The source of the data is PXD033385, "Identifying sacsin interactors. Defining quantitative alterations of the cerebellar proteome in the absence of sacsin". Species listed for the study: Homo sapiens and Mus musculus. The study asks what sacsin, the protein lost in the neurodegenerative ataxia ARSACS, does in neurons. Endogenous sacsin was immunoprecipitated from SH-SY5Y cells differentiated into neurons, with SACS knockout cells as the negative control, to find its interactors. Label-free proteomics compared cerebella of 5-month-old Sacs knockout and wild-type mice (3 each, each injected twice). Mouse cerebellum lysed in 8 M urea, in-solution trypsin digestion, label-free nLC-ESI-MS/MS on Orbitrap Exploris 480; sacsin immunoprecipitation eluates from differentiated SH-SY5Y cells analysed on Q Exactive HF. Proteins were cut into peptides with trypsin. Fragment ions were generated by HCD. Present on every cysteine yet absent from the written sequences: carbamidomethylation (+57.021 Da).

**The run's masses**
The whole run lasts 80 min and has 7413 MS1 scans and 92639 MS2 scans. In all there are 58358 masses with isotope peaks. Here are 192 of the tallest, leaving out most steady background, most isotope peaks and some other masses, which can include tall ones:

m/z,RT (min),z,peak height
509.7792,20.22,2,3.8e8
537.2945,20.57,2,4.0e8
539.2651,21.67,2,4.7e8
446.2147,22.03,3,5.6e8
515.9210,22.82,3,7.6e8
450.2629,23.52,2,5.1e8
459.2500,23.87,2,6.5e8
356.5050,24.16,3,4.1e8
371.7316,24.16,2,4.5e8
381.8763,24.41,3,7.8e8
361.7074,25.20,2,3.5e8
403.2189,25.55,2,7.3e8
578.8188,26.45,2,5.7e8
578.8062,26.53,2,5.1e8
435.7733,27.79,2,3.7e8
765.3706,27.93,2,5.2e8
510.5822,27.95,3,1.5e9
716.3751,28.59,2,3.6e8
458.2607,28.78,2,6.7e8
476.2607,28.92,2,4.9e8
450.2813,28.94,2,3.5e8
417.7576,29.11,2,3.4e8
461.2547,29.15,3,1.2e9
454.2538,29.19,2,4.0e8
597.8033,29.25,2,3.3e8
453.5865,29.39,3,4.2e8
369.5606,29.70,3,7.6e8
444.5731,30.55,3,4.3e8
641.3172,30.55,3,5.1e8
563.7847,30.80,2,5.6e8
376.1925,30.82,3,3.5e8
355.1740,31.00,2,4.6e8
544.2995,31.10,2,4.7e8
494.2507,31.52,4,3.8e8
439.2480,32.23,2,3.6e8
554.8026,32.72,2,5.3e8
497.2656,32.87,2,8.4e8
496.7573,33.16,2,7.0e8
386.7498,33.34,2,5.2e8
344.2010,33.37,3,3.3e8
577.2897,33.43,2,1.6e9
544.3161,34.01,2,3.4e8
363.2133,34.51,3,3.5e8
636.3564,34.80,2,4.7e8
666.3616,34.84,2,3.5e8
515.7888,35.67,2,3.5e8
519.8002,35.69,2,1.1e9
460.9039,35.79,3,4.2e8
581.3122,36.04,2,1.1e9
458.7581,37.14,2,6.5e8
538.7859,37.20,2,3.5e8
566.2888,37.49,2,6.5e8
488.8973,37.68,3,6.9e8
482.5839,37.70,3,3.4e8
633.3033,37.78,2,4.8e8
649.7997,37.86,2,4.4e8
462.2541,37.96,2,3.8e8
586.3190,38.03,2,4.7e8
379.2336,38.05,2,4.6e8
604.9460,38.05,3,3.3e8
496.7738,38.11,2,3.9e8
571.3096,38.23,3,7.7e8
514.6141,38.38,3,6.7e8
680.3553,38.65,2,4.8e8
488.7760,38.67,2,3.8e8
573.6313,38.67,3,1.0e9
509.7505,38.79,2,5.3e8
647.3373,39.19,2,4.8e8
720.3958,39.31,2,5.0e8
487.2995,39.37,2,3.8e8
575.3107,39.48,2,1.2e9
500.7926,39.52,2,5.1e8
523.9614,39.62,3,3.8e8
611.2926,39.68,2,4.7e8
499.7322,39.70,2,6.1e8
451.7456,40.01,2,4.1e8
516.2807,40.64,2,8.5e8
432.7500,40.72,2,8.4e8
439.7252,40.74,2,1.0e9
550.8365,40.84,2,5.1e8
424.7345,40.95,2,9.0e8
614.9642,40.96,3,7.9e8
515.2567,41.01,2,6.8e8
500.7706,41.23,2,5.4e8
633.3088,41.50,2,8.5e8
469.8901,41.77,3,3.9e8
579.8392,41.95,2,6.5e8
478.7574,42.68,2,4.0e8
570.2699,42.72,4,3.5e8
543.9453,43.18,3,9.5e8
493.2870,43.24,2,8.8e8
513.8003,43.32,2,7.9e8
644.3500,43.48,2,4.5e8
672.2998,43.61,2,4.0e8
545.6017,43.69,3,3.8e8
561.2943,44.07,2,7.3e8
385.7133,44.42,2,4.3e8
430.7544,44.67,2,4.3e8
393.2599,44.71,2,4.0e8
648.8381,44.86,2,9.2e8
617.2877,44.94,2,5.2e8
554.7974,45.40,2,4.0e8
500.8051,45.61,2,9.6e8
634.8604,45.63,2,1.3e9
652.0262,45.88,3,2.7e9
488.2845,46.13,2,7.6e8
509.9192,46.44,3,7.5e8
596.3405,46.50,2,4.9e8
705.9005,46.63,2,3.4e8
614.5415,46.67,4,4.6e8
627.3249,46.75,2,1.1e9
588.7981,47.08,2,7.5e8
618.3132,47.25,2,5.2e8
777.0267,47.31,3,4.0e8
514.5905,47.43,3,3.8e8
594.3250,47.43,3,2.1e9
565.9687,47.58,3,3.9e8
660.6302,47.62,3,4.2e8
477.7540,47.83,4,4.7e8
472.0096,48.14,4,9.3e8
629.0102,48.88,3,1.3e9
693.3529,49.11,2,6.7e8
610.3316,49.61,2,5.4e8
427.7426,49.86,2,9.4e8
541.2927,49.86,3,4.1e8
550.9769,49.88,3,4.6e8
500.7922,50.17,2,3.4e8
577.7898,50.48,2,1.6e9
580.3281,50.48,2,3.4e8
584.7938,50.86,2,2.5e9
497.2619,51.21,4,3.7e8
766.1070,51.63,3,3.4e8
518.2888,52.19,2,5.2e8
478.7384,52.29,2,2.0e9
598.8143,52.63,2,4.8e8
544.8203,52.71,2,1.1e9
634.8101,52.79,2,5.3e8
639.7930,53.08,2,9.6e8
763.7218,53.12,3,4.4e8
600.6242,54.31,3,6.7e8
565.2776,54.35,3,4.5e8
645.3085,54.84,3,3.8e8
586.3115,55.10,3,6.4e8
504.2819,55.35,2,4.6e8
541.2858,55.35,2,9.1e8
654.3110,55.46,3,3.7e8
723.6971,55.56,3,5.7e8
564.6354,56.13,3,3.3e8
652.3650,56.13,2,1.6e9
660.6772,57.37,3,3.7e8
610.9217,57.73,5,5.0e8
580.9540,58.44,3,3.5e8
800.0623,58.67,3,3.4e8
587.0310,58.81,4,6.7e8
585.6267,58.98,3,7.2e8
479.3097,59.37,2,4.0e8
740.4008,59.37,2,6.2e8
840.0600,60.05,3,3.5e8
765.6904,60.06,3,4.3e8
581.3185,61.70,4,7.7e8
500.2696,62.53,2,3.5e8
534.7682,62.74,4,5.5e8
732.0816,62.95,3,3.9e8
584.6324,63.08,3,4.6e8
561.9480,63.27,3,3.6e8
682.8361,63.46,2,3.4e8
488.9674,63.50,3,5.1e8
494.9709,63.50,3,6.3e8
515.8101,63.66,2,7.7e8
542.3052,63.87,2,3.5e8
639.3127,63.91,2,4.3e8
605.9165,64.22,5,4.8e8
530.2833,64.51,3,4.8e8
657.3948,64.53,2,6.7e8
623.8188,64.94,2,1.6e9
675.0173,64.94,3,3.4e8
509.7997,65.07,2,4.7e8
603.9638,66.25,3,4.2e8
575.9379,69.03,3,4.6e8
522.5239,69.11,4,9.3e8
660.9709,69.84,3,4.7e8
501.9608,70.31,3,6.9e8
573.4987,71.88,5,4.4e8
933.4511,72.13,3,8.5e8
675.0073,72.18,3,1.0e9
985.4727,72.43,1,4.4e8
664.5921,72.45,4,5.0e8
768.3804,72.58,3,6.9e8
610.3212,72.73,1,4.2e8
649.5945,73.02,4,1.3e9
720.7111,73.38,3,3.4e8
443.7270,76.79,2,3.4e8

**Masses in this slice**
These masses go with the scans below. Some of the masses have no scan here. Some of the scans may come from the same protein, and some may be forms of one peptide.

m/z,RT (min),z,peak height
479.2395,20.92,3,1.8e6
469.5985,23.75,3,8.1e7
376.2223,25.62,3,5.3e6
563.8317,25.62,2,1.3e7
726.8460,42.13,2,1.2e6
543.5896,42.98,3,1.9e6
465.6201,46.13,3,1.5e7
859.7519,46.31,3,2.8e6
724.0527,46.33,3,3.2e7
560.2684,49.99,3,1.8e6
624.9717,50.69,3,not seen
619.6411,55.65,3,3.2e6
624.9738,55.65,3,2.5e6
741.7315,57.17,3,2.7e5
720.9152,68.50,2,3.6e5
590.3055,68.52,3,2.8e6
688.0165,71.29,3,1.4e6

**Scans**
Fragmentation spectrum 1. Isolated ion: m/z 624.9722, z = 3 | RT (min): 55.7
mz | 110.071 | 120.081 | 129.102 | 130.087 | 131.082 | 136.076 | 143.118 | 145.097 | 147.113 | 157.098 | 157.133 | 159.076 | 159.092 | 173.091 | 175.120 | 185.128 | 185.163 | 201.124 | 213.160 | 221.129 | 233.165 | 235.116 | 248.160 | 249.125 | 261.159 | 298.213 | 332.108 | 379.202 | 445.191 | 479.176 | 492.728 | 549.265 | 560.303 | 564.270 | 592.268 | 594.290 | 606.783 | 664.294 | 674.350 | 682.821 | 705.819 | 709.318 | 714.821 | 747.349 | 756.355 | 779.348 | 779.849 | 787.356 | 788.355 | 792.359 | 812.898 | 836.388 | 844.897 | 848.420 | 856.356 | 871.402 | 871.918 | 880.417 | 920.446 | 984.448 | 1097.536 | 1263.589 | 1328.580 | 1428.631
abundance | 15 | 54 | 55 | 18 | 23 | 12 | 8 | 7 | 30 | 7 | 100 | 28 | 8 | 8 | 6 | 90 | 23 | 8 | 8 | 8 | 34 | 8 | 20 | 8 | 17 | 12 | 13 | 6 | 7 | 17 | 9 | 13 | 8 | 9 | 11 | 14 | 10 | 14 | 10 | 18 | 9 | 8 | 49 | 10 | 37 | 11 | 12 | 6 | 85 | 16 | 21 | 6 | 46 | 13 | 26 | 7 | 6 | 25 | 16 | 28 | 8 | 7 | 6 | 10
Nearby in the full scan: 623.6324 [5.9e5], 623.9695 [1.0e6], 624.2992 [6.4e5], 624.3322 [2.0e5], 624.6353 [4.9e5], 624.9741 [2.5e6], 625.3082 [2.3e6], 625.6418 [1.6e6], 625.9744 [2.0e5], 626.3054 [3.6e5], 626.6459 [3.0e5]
Hits:
1) LAIFTDDIKM(ox)DSQMTK (99%)
Source protein: Syntaxin-1B (Stx1b, P61264)
Labelled peaks: 120.081: imm F, 129.102: y1-H2O, 130.087: y1-NH3, 147.113: y1, 157.133: a2, 185.128: b2, 221.129: internal-FT-CO, 233.165: internal-IF-CO, 248.160: y2, 249.125: internal-FT, 261.159: internal-IF, 298.213: b3, 332.108: internal-TDD, 379.202: y3, 445.191: internal-TDDI, 479.176: internal-FTDD, 492.728: y8++, 549.265: y9++, 594.290: y5, 606.783: y10++, 664.294: y11++, 682.821: y12-CH4SO++, 705.819: y12-H2O++, 709.318: y6, 714.821: y12++, 756.355: y13-CH4SO++, 779.348: y13-H2O++, 779.849: y13-NH3++, 788.355: y13++, 792.359: y7-CH4SO, 812.898: y14-CH4SO++, 836.388: y14-NH3++, 844.897: y14++, 848.420: y15-CH4SO++, 856.356: y7, 871.402: y15-H2O++, 880.417: y15++, 920.446: y8-CH4SO, 984.448: y8, 1097.536: y9, 1263.589: y11-CH4SO, 1428.631: y12

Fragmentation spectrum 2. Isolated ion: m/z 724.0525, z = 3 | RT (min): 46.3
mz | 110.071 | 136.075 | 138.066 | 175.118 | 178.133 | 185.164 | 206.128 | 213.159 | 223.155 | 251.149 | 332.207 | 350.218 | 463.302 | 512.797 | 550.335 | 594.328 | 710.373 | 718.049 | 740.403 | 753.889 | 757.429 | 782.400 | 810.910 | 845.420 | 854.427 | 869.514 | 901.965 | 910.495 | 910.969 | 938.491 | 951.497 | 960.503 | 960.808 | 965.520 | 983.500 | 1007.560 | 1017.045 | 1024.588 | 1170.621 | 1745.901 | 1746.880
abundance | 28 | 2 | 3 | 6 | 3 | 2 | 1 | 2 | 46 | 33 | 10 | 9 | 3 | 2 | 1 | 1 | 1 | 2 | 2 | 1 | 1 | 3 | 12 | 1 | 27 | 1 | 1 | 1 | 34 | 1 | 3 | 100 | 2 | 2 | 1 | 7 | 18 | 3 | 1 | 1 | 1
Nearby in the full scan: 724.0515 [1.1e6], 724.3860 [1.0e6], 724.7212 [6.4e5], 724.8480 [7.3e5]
Hits:
1) HIVLSGGSTMYPGLPSRLER (99%)
Source protein: Actin-related protein 2 (Actr2, P61161)
Labelled peaks: 110.071: imm H, 136.075: imm Y, 175.118: y1, 185.164: internal-IV-CO, 213.159: internal-IV, 223.155: a2, 251.149: b2, 332.207: b3-H2O, 350.218: b3, 463.302: b4, 512.797: y9++, 550.335: b5, 594.328: y10++, 710.373: y12++, 718.049: precursor-H2O+++, 740.403: y6-NH3, 753.889: y13++, 757.429: y6, 782.400: y14++, 810.910: y15++, 845.420: y16-H2O++, 854.427: y16++, 901.965: y17-H2O++, 910.969: y17++, 951.497: y18-H2O++, 960.503: y18++, 983.500: b10, 1007.560: y9-NH3, 1017.045: y19++, 1024.588: y9, 1170.621: y10-NH3

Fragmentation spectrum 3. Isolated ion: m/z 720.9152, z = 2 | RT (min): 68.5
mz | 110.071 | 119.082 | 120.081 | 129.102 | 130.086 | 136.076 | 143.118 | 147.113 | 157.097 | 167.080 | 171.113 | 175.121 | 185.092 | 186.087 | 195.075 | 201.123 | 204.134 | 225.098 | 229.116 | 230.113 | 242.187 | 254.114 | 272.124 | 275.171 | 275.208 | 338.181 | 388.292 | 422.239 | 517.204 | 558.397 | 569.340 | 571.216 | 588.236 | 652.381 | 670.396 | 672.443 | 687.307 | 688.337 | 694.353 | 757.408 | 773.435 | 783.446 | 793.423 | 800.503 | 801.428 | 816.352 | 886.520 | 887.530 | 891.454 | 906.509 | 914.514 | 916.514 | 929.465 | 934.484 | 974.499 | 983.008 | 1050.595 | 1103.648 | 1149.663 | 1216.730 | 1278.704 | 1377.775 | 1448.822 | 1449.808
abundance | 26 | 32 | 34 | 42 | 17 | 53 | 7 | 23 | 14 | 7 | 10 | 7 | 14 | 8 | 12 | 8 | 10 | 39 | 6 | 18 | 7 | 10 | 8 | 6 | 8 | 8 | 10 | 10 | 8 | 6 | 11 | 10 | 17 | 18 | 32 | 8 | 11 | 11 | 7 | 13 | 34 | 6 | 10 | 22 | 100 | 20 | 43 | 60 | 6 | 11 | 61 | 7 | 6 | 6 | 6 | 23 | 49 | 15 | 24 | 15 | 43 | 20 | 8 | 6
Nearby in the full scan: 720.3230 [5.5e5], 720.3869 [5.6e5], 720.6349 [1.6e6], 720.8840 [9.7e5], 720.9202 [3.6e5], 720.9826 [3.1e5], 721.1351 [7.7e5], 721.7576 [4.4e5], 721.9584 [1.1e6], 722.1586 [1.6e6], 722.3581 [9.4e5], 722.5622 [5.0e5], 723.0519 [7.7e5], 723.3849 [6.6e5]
Hits:
1) SHIDQLVLIFAGK (99%)
Source protein: Ubiquilin-1 (Ubqln1, Q8R317)
Labelled peaks: 110.071: imm H, 120.081: imm F, 129.102: y1-H2O, 130.086: y1-NH3, 147.113: y1, 204.134: y2, 225.098: b2, 275.171: y3, 338.181: b3, 422.239: y4, 694.353: b6, 793.423: b7, 906.509: b8, 1103.648: y10, 1216.730: y11

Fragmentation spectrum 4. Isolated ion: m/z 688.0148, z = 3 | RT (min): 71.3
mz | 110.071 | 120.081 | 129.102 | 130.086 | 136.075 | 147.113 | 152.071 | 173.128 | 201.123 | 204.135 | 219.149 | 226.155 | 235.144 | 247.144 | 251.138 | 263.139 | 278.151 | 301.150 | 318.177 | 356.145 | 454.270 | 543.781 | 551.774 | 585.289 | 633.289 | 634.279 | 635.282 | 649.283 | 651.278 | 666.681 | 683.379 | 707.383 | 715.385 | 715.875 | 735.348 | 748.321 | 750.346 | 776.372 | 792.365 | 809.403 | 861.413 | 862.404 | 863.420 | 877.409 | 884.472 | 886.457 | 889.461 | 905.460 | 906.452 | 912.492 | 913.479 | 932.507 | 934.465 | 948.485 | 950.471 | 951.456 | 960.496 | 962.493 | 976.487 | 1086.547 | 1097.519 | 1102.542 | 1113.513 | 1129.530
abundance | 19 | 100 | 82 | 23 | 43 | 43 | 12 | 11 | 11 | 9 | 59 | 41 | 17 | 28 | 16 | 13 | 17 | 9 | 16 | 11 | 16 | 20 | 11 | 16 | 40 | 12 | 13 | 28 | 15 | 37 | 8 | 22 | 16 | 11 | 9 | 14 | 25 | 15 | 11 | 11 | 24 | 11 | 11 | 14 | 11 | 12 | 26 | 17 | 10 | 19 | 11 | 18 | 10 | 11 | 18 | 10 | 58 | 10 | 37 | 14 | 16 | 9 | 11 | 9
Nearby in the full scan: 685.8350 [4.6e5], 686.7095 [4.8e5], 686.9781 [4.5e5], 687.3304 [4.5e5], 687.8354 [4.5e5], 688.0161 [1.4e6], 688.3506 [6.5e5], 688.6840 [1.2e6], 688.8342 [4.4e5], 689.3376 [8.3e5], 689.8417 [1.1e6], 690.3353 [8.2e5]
Hits:
1) (ac)-M(ox)FRIEGLAPKLDPEEMK (99%)
Source protein: Mitochondrial import receptor subunit TOM5 homolog (Tomm5, B1AXP6)
Labelled peaks: 120.081: imm F, 129.102: y1-H2O, 130.086: y1-NH3, 147.113: y1, 278.151: y2, 356.145: internal-PEE, 543.781: y9++, 633.289: y5, 666.681: precursor-CH4SO+++, 715.385: b12++, 735.348: b5, 748.321: y6, 792.365: b6, 861.413: y7, 905.460: b7, 912.492: b8-CH4SO, 976.487: b8, 1086.547: y9

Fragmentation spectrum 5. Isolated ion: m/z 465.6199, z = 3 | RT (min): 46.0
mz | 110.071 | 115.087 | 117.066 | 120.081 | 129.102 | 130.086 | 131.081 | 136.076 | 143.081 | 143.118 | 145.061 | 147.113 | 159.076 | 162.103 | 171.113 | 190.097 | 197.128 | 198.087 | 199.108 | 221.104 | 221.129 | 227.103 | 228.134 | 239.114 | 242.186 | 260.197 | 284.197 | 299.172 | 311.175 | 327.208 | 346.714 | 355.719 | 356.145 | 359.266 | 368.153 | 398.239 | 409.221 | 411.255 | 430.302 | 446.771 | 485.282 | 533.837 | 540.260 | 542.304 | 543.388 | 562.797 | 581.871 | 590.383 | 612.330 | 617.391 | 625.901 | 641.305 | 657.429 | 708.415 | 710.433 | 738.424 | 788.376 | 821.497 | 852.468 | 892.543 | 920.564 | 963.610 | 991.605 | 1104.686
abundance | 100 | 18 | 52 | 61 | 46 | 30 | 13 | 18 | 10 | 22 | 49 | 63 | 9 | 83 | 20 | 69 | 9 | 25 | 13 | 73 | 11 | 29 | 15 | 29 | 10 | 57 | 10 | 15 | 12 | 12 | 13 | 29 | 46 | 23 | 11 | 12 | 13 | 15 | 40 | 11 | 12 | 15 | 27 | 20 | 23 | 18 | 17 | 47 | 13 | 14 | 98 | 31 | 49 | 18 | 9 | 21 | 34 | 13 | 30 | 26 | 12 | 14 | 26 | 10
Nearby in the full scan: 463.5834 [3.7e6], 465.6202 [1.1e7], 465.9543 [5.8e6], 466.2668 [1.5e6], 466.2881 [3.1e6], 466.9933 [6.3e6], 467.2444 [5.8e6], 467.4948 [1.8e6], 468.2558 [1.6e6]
Hits:
1) GSALRGPVNLAVLK (99%)
Source protein: Glutamate receptor 1 (Gria1, P23818)
Labelled peaks: 117.066: a2, 129.102: y1-H2O, 130.086: y1-NH3, 145.061: b2, 147.113: y1, 198.087: b3-H2O, 242.186: y2-H2O, 260.197: y2, 284.197: internal-LAV, 299.172: internal-NLA, 359.266: y3, 398.239: internal-VNLA, 430.302: y4, 485.282: b5, 533.837: y10++, 542.304: b6, 543.388: y5, 581.871: y11-NH3++, 590.383: y11++, 617.391: y12-NH3++, 625.901: y12++, 657.429: y6, 710.433: a8, 738.424: b8, 852.468: b9
Apparently also in the isolation window: AAFTMFSR/2 at m/z 465.73, with 143.081: b2, 409.221: y3, 540.260: y4, 641.305: y5, 788.376: y6

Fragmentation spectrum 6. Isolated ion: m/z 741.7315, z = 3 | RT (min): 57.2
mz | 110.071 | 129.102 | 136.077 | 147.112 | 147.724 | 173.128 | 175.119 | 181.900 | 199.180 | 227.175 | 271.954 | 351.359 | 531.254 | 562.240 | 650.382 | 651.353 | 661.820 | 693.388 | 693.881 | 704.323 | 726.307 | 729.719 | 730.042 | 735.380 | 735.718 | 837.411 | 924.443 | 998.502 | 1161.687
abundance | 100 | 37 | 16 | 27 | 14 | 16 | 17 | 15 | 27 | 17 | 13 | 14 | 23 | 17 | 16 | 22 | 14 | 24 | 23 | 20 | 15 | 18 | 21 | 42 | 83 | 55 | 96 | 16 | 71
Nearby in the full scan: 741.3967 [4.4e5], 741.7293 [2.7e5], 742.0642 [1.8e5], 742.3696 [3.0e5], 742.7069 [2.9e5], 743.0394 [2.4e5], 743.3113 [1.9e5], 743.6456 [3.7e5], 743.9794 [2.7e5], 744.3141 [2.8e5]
Hits:
1) LLLLRGYAFNHSADFETVR isolated at M+1 (90%)
Source protein: Actin-related protein 2 (Actr2, P61161)
Labelled peaks: 110.071: imm H, 136.077: imm Y, 175.119: y1, 199.180: a2, 227.175: b2, 531.254: y9++, 651.353: y5, 661.820: y11++, 693.388: b12++, 735.380: precursor-H2O+++, 735.718: precursor-NH3+++, 837.411: y7, 924.443: y8, 998.502: y17++, 1161.687: b10

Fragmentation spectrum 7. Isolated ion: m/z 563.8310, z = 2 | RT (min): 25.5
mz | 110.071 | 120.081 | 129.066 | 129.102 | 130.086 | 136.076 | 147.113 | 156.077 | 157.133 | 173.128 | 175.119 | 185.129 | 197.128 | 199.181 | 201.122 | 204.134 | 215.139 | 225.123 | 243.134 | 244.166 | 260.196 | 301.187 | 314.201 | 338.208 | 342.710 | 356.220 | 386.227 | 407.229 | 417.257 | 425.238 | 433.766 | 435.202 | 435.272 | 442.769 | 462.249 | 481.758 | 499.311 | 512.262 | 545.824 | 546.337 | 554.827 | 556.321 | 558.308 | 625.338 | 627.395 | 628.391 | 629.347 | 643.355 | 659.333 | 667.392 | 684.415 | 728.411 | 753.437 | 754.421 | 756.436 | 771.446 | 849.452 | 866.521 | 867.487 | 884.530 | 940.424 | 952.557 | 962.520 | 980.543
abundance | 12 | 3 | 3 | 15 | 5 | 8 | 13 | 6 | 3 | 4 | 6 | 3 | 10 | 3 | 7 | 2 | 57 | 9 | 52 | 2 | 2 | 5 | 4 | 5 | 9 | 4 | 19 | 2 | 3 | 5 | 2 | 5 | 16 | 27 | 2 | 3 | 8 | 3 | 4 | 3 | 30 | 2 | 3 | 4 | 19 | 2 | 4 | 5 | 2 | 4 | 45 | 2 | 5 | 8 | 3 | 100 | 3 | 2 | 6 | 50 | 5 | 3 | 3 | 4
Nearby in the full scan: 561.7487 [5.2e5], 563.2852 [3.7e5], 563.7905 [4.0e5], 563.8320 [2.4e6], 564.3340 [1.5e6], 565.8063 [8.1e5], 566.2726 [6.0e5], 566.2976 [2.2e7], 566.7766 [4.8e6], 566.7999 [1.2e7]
Hits:
1) ELLSGPNRLK (99%)
Source protein: Phosphoglucomutase-1 (Pgm1, Q9D0F9)
Labelled peaks: 129.102: y1-H2O, 130.086: y1-NH3, 147.113: y1, 173.128: internal-LS-CO, 201.122: internal-LS, 215.139: a2, 225.123: b2-H2O, 243.134: b2, 260.196: y2, 314.201: y5++, 338.208: b3-H2O, 342.710: y6++, 356.220: b3, 386.227: y7++, 425.238: b4-H2O, 433.766: y8-H2O++, 442.769: y8++, 499.311: y9++, 554.827: precursor-H2O++, 627.395: y5, 667.392: y6-NH3, 684.415: y6, 753.437: y7-H2O, 754.421: y7-NH3, 771.446: y7, 849.452: b8-H2O, 866.521: y8-H2O, 884.530: y8, 952.557: a9, 980.543: b9

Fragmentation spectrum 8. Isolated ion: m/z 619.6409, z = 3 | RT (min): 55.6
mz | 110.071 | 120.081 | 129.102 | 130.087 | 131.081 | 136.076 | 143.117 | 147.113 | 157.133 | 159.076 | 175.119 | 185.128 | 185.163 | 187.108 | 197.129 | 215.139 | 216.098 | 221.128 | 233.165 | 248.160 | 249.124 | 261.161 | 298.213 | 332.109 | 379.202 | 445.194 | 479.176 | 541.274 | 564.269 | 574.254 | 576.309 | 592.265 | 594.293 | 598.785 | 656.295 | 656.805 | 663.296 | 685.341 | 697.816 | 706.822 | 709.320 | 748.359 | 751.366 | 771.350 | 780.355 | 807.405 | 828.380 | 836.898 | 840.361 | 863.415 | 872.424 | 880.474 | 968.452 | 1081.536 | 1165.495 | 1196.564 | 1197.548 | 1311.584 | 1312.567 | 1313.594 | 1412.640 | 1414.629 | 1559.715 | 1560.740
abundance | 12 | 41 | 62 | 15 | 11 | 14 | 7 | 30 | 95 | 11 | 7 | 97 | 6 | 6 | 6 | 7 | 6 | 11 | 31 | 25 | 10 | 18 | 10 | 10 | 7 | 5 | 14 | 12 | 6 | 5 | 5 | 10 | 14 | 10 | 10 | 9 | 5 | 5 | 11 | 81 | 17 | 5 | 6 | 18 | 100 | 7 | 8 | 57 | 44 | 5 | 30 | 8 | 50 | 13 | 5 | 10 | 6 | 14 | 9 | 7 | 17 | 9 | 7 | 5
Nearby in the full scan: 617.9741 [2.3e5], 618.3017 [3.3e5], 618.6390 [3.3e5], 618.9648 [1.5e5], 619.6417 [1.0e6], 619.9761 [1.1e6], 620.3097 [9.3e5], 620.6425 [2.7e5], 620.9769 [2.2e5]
Against scan 1, the neutral mass is about 15.99 Da lighter. Recurring here: scan 1's b2, b3, y1, y2, y3, y5 and y6. Moved by the same mass, divided by the ion's charge: that scan's y7 to 840.361, y8 to 968.452, y9 to 1081.536, y9++ to 541.274, y10++ to 598.785.
Hits:
1) LAIFTDDIKMDSQMTK (99%)
Source protein: Syntaxin-1B (Stx1b, P61264)
Labelled peaks: 120.081: imm F, 129.102: y1-H2O, 130.087: y1-NH3, 147.113: y1, 157.133: a2, 185.128: b2, 216.098: internal-SQ, 221.128: internal-FT-CO, 233.165: internal-IF-CO, 248.160: y2, 249.124: internal-FT, 261.161: internal-IF, 298.213: b3, 332.109: internal-TDD, 379.202: y3, 445.194: internal-TDDI, 479.176: internal-FTDD, 541.274: y9++, 594.293: y5, 598.785: y10++, 656.295: y11++, 697.816: y12-H2O++, 706.822: y12++, 709.320: y6, 771.350: y13-H2O++, 780.355: y13++, 828.380: y14-NH3++, 836.898: y14++, 840.361: y7, 863.415: y15-H2O++, 872.424: y15++, 968.452: y8, 1081.536: y9, 1196.564: y10, 1311.584: y11, 1412.640: y12, 1559.715: y13

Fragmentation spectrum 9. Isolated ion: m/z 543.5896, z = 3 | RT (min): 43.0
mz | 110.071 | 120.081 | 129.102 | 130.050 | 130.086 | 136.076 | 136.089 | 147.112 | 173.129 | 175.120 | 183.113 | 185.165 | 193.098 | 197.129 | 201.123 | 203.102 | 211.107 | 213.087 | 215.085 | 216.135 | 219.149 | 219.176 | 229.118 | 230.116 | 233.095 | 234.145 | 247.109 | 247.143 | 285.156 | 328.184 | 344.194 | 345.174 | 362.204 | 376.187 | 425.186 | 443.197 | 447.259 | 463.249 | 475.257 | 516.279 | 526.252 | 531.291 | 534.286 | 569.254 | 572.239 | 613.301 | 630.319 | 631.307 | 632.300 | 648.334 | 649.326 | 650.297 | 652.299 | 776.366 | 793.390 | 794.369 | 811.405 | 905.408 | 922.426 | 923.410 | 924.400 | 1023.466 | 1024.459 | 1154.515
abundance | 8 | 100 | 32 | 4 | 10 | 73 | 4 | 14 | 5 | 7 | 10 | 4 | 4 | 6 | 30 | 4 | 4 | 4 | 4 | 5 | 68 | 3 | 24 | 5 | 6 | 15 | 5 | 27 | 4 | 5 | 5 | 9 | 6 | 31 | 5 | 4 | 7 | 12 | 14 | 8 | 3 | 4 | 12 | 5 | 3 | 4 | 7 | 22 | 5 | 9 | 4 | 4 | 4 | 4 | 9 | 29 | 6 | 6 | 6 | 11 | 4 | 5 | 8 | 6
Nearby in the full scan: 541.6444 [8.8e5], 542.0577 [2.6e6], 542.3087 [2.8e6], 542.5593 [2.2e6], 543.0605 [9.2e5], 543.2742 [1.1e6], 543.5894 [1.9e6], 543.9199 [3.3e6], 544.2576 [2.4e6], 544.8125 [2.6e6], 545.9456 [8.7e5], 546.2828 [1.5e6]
Hits:
1) FVEVMTE(-h2o)YNATQSK (70%)
2) FVEVMT(-h2o)EYNATQSK (15%)
Localization is not certain.
Source protein: Syntaxin-1B (Stx1b, P61264)
Labelled peaks (first sequence): 120.081: imm F, 129.102: y1-H2O, 130.086: y1-NH3, 136.076: imm Y, 147.112: y1, 201.123: internal-VE-CO, 211.107: internal-VE-H2O, 213.087: internal-TE(-h2o), 215.085: internal-MT-H2O, 216.135: y2-H2O, 219.149: a2, 229.118: internal-VE, 230.116: internal-TQ, 233.095: internal-MT, 234.145: y2, 247.143: b2, 328.184: internal-VEV, 344.194: y3-H2O, 345.174: y3-NH3, 362.204: y3, 376.187: b3, 443.197: internal-VMTE(-h2o), 447.259: a4, 463.249: y4, 475.257: b4, 516.279: y5-H2O, 534.286: y5, 569.254: y10-NH3++, 630.319: y6-H2O, 631.307: y6-NH3, 648.334: y6, 793.390: y7-H2O, 794.369: y7-NH3, 811.405: y7, 905.408: y8-NH3, 922.426: y8, 1023.466: y9, 1154.515: y10

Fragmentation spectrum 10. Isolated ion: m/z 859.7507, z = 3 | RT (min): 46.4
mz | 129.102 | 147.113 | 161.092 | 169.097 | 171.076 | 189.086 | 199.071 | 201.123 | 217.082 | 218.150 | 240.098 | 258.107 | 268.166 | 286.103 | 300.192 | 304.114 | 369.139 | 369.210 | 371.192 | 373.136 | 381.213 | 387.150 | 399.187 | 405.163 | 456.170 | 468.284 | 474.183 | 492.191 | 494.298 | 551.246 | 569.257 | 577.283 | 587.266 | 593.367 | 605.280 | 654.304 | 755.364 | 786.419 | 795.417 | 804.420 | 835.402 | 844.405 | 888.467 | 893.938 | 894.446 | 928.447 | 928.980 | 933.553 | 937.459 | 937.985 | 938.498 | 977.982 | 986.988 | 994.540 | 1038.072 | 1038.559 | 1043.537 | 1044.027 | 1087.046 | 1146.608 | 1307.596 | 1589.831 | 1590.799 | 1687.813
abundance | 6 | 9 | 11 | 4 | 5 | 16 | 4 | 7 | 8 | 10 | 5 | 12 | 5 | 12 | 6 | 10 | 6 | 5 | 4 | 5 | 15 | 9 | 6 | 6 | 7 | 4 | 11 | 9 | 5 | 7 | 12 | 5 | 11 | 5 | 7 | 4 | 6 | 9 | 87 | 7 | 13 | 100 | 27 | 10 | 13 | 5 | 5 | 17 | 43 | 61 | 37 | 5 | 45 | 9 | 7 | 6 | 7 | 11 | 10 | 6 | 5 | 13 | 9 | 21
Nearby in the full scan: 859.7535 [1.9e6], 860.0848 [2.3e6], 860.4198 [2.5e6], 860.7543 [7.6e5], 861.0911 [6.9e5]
Hits:
1) TSSESIVSVPASSTSGS(ph)PSRVIYAK (70%)
2) TSSESIVSVPASSTS(ph)GSPSRVIYAK (15%)
Localization is not certain.
Source protein: Actin-binding LIM protein 2 (Ablim2, Q8BL65)
Labelled peaks (first sequence): 129.102: y1-H2O, 147.113: y1, 161.092: a2, 169.097: internal-PA, 171.076: b2-H2O, 189.086: b2, 199.071: internal-SE-H2O, 201.123: y2-NH3, 217.082: internal-SE, 218.150: y2, 258.107: b3-H2O, 268.166: internal-VPA, 286.103: internal-SSE-H2O, 300.192: internal-SIV, 304.114: internal-SSE, 381.213: y3, 387.150: b4-H2O, 405.163: b4, 474.183: b5-H2O, 492.191: b5, 494.298: y4, 577.283: a6, 587.266: b6-H2O, 593.367: y5, 605.280: b6, 795.417: y16-H3PO4++, 835.402: y16-H2O++, 844.405: y16++, 888.467: y18-H3PO4++, 893.938: y17++, 894.446: y17++ isotope, 928.447: y18-H2O++, 933.553: y8, 937.459: y18++, 977.982: y19-H2O++, 986.988: y19++, 994.540: y20-H3PO4++, 1038.072: y21-H3PO4++, 1043.537: y20++, 1087.046: y21++, 1146.608: y11-H3PO4, 1589.831: y16-H3PO4, 1687.813: y16

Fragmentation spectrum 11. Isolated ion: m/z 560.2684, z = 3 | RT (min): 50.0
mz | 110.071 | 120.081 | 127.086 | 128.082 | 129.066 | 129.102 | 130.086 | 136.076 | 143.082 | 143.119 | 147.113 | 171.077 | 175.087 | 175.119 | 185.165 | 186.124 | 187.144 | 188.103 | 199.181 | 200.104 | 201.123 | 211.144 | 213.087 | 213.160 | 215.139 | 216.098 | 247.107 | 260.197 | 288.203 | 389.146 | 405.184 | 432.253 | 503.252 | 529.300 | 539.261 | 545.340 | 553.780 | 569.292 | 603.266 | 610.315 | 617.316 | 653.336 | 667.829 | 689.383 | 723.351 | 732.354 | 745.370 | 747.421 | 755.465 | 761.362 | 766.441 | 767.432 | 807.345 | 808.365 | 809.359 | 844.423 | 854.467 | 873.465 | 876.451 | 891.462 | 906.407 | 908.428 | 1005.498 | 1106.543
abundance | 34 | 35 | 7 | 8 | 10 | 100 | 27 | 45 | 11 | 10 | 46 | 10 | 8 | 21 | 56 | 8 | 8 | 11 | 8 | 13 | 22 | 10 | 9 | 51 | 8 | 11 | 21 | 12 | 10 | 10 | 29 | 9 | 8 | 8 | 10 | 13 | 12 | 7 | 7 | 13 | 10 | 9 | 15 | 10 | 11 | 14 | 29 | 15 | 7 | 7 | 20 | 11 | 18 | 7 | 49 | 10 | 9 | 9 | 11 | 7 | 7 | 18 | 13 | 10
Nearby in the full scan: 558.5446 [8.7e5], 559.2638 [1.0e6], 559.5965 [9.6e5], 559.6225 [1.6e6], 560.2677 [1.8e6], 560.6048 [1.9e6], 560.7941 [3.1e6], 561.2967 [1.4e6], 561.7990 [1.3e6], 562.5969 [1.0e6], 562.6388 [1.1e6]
Hits:
1) NTEDLTEEW(ox)LREK (90%)
Source protein: Glia maturation factor beta (Gmfb, Q9CQI3)
Labelled peaks: 129.102: y1-H2O, 130.086: y1-NH3, 147.113: y1, 188.103: a2, 216.098: b2, 432.253: y3, 503.252: y7++, 545.340: y4, 553.780: y8++, 610.315: y9++, 667.829: y10++, 723.351: y11-H2O++, 732.354: y11++, 747.421: y5, 876.451: y6, 1005.498: y7, 1106.543: y8

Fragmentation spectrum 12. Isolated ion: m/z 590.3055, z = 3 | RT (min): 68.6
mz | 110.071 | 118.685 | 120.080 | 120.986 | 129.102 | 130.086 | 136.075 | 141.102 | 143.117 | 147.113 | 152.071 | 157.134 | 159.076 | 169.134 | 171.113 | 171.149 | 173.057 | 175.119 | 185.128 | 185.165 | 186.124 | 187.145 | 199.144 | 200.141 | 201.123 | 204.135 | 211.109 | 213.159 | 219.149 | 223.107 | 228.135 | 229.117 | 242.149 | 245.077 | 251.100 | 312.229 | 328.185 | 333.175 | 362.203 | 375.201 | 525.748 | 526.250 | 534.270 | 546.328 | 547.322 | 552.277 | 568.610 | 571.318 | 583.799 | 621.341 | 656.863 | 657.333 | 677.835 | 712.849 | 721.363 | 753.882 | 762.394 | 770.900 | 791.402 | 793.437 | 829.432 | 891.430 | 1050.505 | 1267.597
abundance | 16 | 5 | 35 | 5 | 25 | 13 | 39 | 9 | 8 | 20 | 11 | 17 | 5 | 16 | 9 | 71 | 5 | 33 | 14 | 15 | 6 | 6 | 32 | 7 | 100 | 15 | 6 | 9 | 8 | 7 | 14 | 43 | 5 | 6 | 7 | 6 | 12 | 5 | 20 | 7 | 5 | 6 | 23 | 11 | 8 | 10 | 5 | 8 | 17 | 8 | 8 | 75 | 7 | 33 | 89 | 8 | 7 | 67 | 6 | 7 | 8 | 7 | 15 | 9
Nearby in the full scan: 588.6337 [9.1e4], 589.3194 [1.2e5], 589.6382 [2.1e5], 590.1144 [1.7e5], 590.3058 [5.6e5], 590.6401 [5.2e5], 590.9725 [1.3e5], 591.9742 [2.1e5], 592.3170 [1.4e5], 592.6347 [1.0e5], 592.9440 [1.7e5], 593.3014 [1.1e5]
Hits:
1) DIVQFVPFRDYVDR (99%)
Source protein: Copine-9 (Cpne9, Q1RLL3) (or a close relative)
Labelled peaks: 120.080: imm F, 136.075: imm Y, 175.119: y1, 185.165: internal-IV-CO, 200.141: internal-VQ-CO, 201.123: a2, 211.109: b2-H2O, 213.159: internal-IV, 228.135: internal-VQ, 229.117: b2, 328.185: b3, 375.201: internal-VQF, 525.748: y8-NH3++, 526.250: y8-NH3++ isotope, 534.270: y8++, 552.277: y4, 583.799: y9++, 657.333: y10++, 712.849: y11-NH3++, 721.363: y11++, 770.900: y12++, 1050.505: y8-NH3

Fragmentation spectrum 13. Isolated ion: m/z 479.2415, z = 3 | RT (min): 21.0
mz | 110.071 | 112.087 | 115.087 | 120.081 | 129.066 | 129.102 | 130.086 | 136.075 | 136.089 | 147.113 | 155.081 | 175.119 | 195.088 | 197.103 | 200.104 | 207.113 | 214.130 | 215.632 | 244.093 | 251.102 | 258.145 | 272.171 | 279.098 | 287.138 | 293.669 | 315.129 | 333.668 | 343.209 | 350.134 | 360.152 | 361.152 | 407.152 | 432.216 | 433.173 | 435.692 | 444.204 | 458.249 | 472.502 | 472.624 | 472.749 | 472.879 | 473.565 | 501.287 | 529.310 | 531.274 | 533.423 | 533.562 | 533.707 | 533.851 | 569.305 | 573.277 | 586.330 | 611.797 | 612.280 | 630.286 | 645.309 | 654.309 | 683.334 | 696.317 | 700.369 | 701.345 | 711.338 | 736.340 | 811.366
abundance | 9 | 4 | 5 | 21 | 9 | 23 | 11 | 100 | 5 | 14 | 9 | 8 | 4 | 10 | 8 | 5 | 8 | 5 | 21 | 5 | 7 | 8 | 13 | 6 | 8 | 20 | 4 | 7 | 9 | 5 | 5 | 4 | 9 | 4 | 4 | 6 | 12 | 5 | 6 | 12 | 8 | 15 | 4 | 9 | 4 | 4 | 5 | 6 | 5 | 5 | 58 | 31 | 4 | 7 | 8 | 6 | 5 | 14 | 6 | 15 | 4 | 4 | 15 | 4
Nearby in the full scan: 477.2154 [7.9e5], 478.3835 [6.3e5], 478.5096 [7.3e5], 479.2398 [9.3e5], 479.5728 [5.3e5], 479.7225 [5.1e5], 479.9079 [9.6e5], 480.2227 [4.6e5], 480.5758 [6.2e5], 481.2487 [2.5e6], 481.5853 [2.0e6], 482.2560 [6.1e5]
Hits:
1) GRPFDYNGPREK (99%)
Source protein: Protein disulfide-isomerase A4 (Pdia4, P08003)
Labelled peaks: 112.087: imm R-NH3, 120.081: imm F, 129.102: y1-H2O, 130.086: y1-NH3, 136.075: imm Y, 147.113: y1, 155.081: internal-GP, 197.103: b2-NH3, 214.130: b2, 251.102: internal-DY-CO, 258.145: y2-H2O, 279.098: internal-DY, 287.138: b5++, 293.669: y5++, 360.152: internal-PFD, 432.216: y7++, 458.249: b4, 473.565: precursor-NH3+++, 529.310: y4, 569.305: y5-NH3, 573.277: b5, 586.330: y5, 611.797: y10++, 645.309: b11++, 700.369: y6, 736.340: b6

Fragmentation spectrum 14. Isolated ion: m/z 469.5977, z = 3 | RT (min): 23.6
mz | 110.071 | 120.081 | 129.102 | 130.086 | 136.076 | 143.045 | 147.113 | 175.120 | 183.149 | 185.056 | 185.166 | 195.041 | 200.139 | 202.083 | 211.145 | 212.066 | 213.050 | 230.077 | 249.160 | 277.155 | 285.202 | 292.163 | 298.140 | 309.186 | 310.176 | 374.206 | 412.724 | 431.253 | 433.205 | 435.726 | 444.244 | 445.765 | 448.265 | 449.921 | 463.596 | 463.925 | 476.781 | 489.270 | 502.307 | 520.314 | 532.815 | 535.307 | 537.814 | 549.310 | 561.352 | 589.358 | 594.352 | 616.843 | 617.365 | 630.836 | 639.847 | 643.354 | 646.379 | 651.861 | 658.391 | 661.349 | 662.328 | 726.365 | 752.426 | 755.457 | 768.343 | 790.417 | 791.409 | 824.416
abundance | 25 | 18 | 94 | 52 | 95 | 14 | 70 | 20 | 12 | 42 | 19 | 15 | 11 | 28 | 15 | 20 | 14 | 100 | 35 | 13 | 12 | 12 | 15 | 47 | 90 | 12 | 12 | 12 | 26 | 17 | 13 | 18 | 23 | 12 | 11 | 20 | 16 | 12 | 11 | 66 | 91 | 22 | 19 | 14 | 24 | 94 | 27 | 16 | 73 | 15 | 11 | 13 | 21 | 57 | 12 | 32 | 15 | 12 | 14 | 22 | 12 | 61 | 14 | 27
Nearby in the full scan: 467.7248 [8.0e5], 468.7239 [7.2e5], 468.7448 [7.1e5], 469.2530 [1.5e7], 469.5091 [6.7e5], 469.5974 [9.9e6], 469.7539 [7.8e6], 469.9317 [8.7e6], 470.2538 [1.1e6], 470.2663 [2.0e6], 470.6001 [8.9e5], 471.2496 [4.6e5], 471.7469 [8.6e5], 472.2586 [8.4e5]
Hits:
1) DNIYRKPPIYK (99%)
Source protein: Actin-binding LIM protein 2 (Ablim2, Q8BL65)
Labelled peaks: 129.102: y1-H2O, 130.086: y1-NH3, 136.076: imm Y, 147.113: y1, 183.149: internal-PI-CO, 202.083: a2, 211.145: internal-PI, 212.066: b2-H2O, 213.050: b2-NH3, 230.077: b2, 249.160: internal-IY-CO, 277.155: internal-IY, 285.202: internal-RK, 309.186: y5++, 310.176: y2, 374.206: internal-PIY, 431.253: y10+++, 435.726: b7-NH3++, 444.244: b7++, 448.265: internal-YRK, 463.596: precursor-H2O+++, 463.925: precursor-NH3+++, 520.314: y4, 532.815: y8++, 549.310: b9++, 561.352: internal-IYRK, 589.358: y9++, 617.365: y5, 630.836: b10++, 646.379: y10++, 662.328: b5, 790.417: b6

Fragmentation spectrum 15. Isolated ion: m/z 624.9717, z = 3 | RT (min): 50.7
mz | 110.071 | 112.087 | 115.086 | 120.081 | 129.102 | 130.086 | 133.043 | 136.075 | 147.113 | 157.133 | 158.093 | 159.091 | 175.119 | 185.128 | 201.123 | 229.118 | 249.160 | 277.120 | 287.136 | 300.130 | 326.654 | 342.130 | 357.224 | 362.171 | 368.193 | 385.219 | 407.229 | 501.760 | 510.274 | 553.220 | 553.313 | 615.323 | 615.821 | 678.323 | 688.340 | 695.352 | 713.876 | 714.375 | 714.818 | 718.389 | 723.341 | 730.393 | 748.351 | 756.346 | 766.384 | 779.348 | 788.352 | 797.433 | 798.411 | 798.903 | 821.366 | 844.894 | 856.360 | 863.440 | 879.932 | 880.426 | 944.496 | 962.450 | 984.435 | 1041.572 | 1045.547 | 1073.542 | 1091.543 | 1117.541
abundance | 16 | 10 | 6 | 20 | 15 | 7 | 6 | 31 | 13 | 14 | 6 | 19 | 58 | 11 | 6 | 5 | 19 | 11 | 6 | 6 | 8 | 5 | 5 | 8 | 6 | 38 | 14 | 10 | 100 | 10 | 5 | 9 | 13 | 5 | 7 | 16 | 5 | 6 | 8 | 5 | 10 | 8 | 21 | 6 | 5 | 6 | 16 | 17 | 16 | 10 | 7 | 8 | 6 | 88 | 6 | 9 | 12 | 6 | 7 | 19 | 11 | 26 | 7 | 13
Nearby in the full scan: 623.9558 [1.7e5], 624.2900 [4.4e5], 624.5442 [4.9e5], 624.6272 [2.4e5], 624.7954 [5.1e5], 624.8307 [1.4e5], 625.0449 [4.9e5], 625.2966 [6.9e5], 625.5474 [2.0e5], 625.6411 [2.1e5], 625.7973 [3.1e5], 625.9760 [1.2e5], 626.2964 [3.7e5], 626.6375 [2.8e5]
Same precursor as scan 1, but 5 min earlier. The peaks in common include that scan's b2, y1, y7, y8, y12++, y13++ and y14++.
Hits:
1) LAIFTDDIKM(ox)DSQMTK (60%)
2) LAIFTDDIKMDSQM(ox)TK (30%)
Localization is not certain.
Source protein: Syntaxin-1B (Stx1b, P61264)
Labelled peaks (first sequence): 120.081: imm F, 129.102: y1-H2O, 130.086: y1-NH3, 147.113: y1, 157.133: a2, 185.128: b2, 362.171: y3-NH3, 714.818: y12++, 779.348: y13-H2O++, 788.352: y13++, 844.894: y14++, 856.360: y7, 984.435: y8

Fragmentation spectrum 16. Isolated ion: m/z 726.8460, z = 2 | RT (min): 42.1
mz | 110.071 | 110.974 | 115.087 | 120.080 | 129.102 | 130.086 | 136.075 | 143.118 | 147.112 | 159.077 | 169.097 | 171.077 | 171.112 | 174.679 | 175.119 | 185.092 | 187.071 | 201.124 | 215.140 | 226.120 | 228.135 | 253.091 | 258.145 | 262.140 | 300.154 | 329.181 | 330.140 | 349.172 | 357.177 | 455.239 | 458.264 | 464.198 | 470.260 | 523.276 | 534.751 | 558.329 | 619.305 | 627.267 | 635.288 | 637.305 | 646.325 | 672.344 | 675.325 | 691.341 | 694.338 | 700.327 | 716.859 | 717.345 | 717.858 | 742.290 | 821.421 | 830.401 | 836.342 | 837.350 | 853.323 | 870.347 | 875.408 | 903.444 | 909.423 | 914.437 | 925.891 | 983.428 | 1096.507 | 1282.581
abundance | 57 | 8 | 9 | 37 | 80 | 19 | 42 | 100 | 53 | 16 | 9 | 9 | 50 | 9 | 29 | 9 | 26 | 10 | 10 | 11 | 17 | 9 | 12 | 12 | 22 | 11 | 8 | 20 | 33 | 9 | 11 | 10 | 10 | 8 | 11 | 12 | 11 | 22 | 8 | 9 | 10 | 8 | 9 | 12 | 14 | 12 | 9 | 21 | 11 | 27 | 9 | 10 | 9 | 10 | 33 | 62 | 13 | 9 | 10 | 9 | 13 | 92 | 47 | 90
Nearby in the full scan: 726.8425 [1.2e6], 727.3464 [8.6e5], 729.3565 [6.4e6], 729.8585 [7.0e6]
Hits:
1) AVGEIIQDYDSDK (99%)
Source protein: Copine-9 (Cpne9, Q1RLL3)
Labelled peaks: 129.102: y1-H2O, 130.086: y1-NH3, 136.075: imm Y, 143.118: a2, 147.112: y1, 159.077: internal-GE-CO, 171.112: b2, 187.071: internal-GE, 228.135: b3, 262.140: y2, 300.154: internal-GEI, 329.181: a4, 349.172: y3, 357.177: b4, 464.198: y4, 470.260: b5, 627.267: y5, 742.290: y6, 853.323: y7-NH3, 870.347: y7, 983.428: y8, 1096.507: y9, 1282.581: y11

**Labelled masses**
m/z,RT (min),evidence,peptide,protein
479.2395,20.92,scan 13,GRPFDYNGPREK,Pdia4
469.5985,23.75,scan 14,DNIYRKPPIYK,Ablim2
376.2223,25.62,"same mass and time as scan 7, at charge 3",ELLSGPNRLK,Pgm1
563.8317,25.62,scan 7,ELLSGPNRLK,Pgm1
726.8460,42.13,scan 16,AVGEIIQDYDSDK,Cpne9
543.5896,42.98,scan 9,FVEVMTE(-h2o)YNATQSK (site uncertain),Stx1b
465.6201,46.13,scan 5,GSALRGPVNLAVLK,Gria1
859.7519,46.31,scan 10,TSSESIVSVPASSTSGS(ph)PSRVIYAK (site uncertain),Ablim2
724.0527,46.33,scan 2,HIVLSGGSTMYPGLPSRLER,Actr2
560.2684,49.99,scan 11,NTEDLTEEW(ox)LREK,Gmfb
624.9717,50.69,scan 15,LAIFTDDIKM(ox)DSQMTK (site uncertain),Stx1b
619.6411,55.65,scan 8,LAIFTDDIKMDSQMTK,Stx1b
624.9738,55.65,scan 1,LAIFTDDIKM(ox)DSQMTK,Stx1b
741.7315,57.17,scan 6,LLLLRGYAFNHSADFETVR isolated at M+1,Actr2
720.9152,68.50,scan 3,SHIDQLVLIFAGK,Ubqln1
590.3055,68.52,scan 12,DIVQFVPFRDYVDR,Cpne9 (or a close relative)
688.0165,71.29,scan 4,(ac)-M(ox)FRIEGLAPKLDPEEMK,Tomm5

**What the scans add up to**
- Scans 1, 8, 9 and 15: 2 peptides of Syntaxin-1B (Stx1b, P61264). These scans cover residues 126-139 and 173-188 of its 288 residues.
- Scans 2 and 6: 2 peptides of Actin-related protein 2 (Actr2, P61161). These scans cover residues 196-214 and 300-319 of its 394 residues.
- Scans 10 and 14: 2 peptides of Actin-binding LIM protein 2 (Ablim2, Q8BL65). These scans cover residues 278-302 and 430-440 of its 612 residues.
- Scans 12 and 16: 2 peptides of Copine-9 (Cpne9, Q1RLL3). These scans cover residues 336-348 and 489-502 of its 553 residues. 1 of the peptides could also come from a close relative.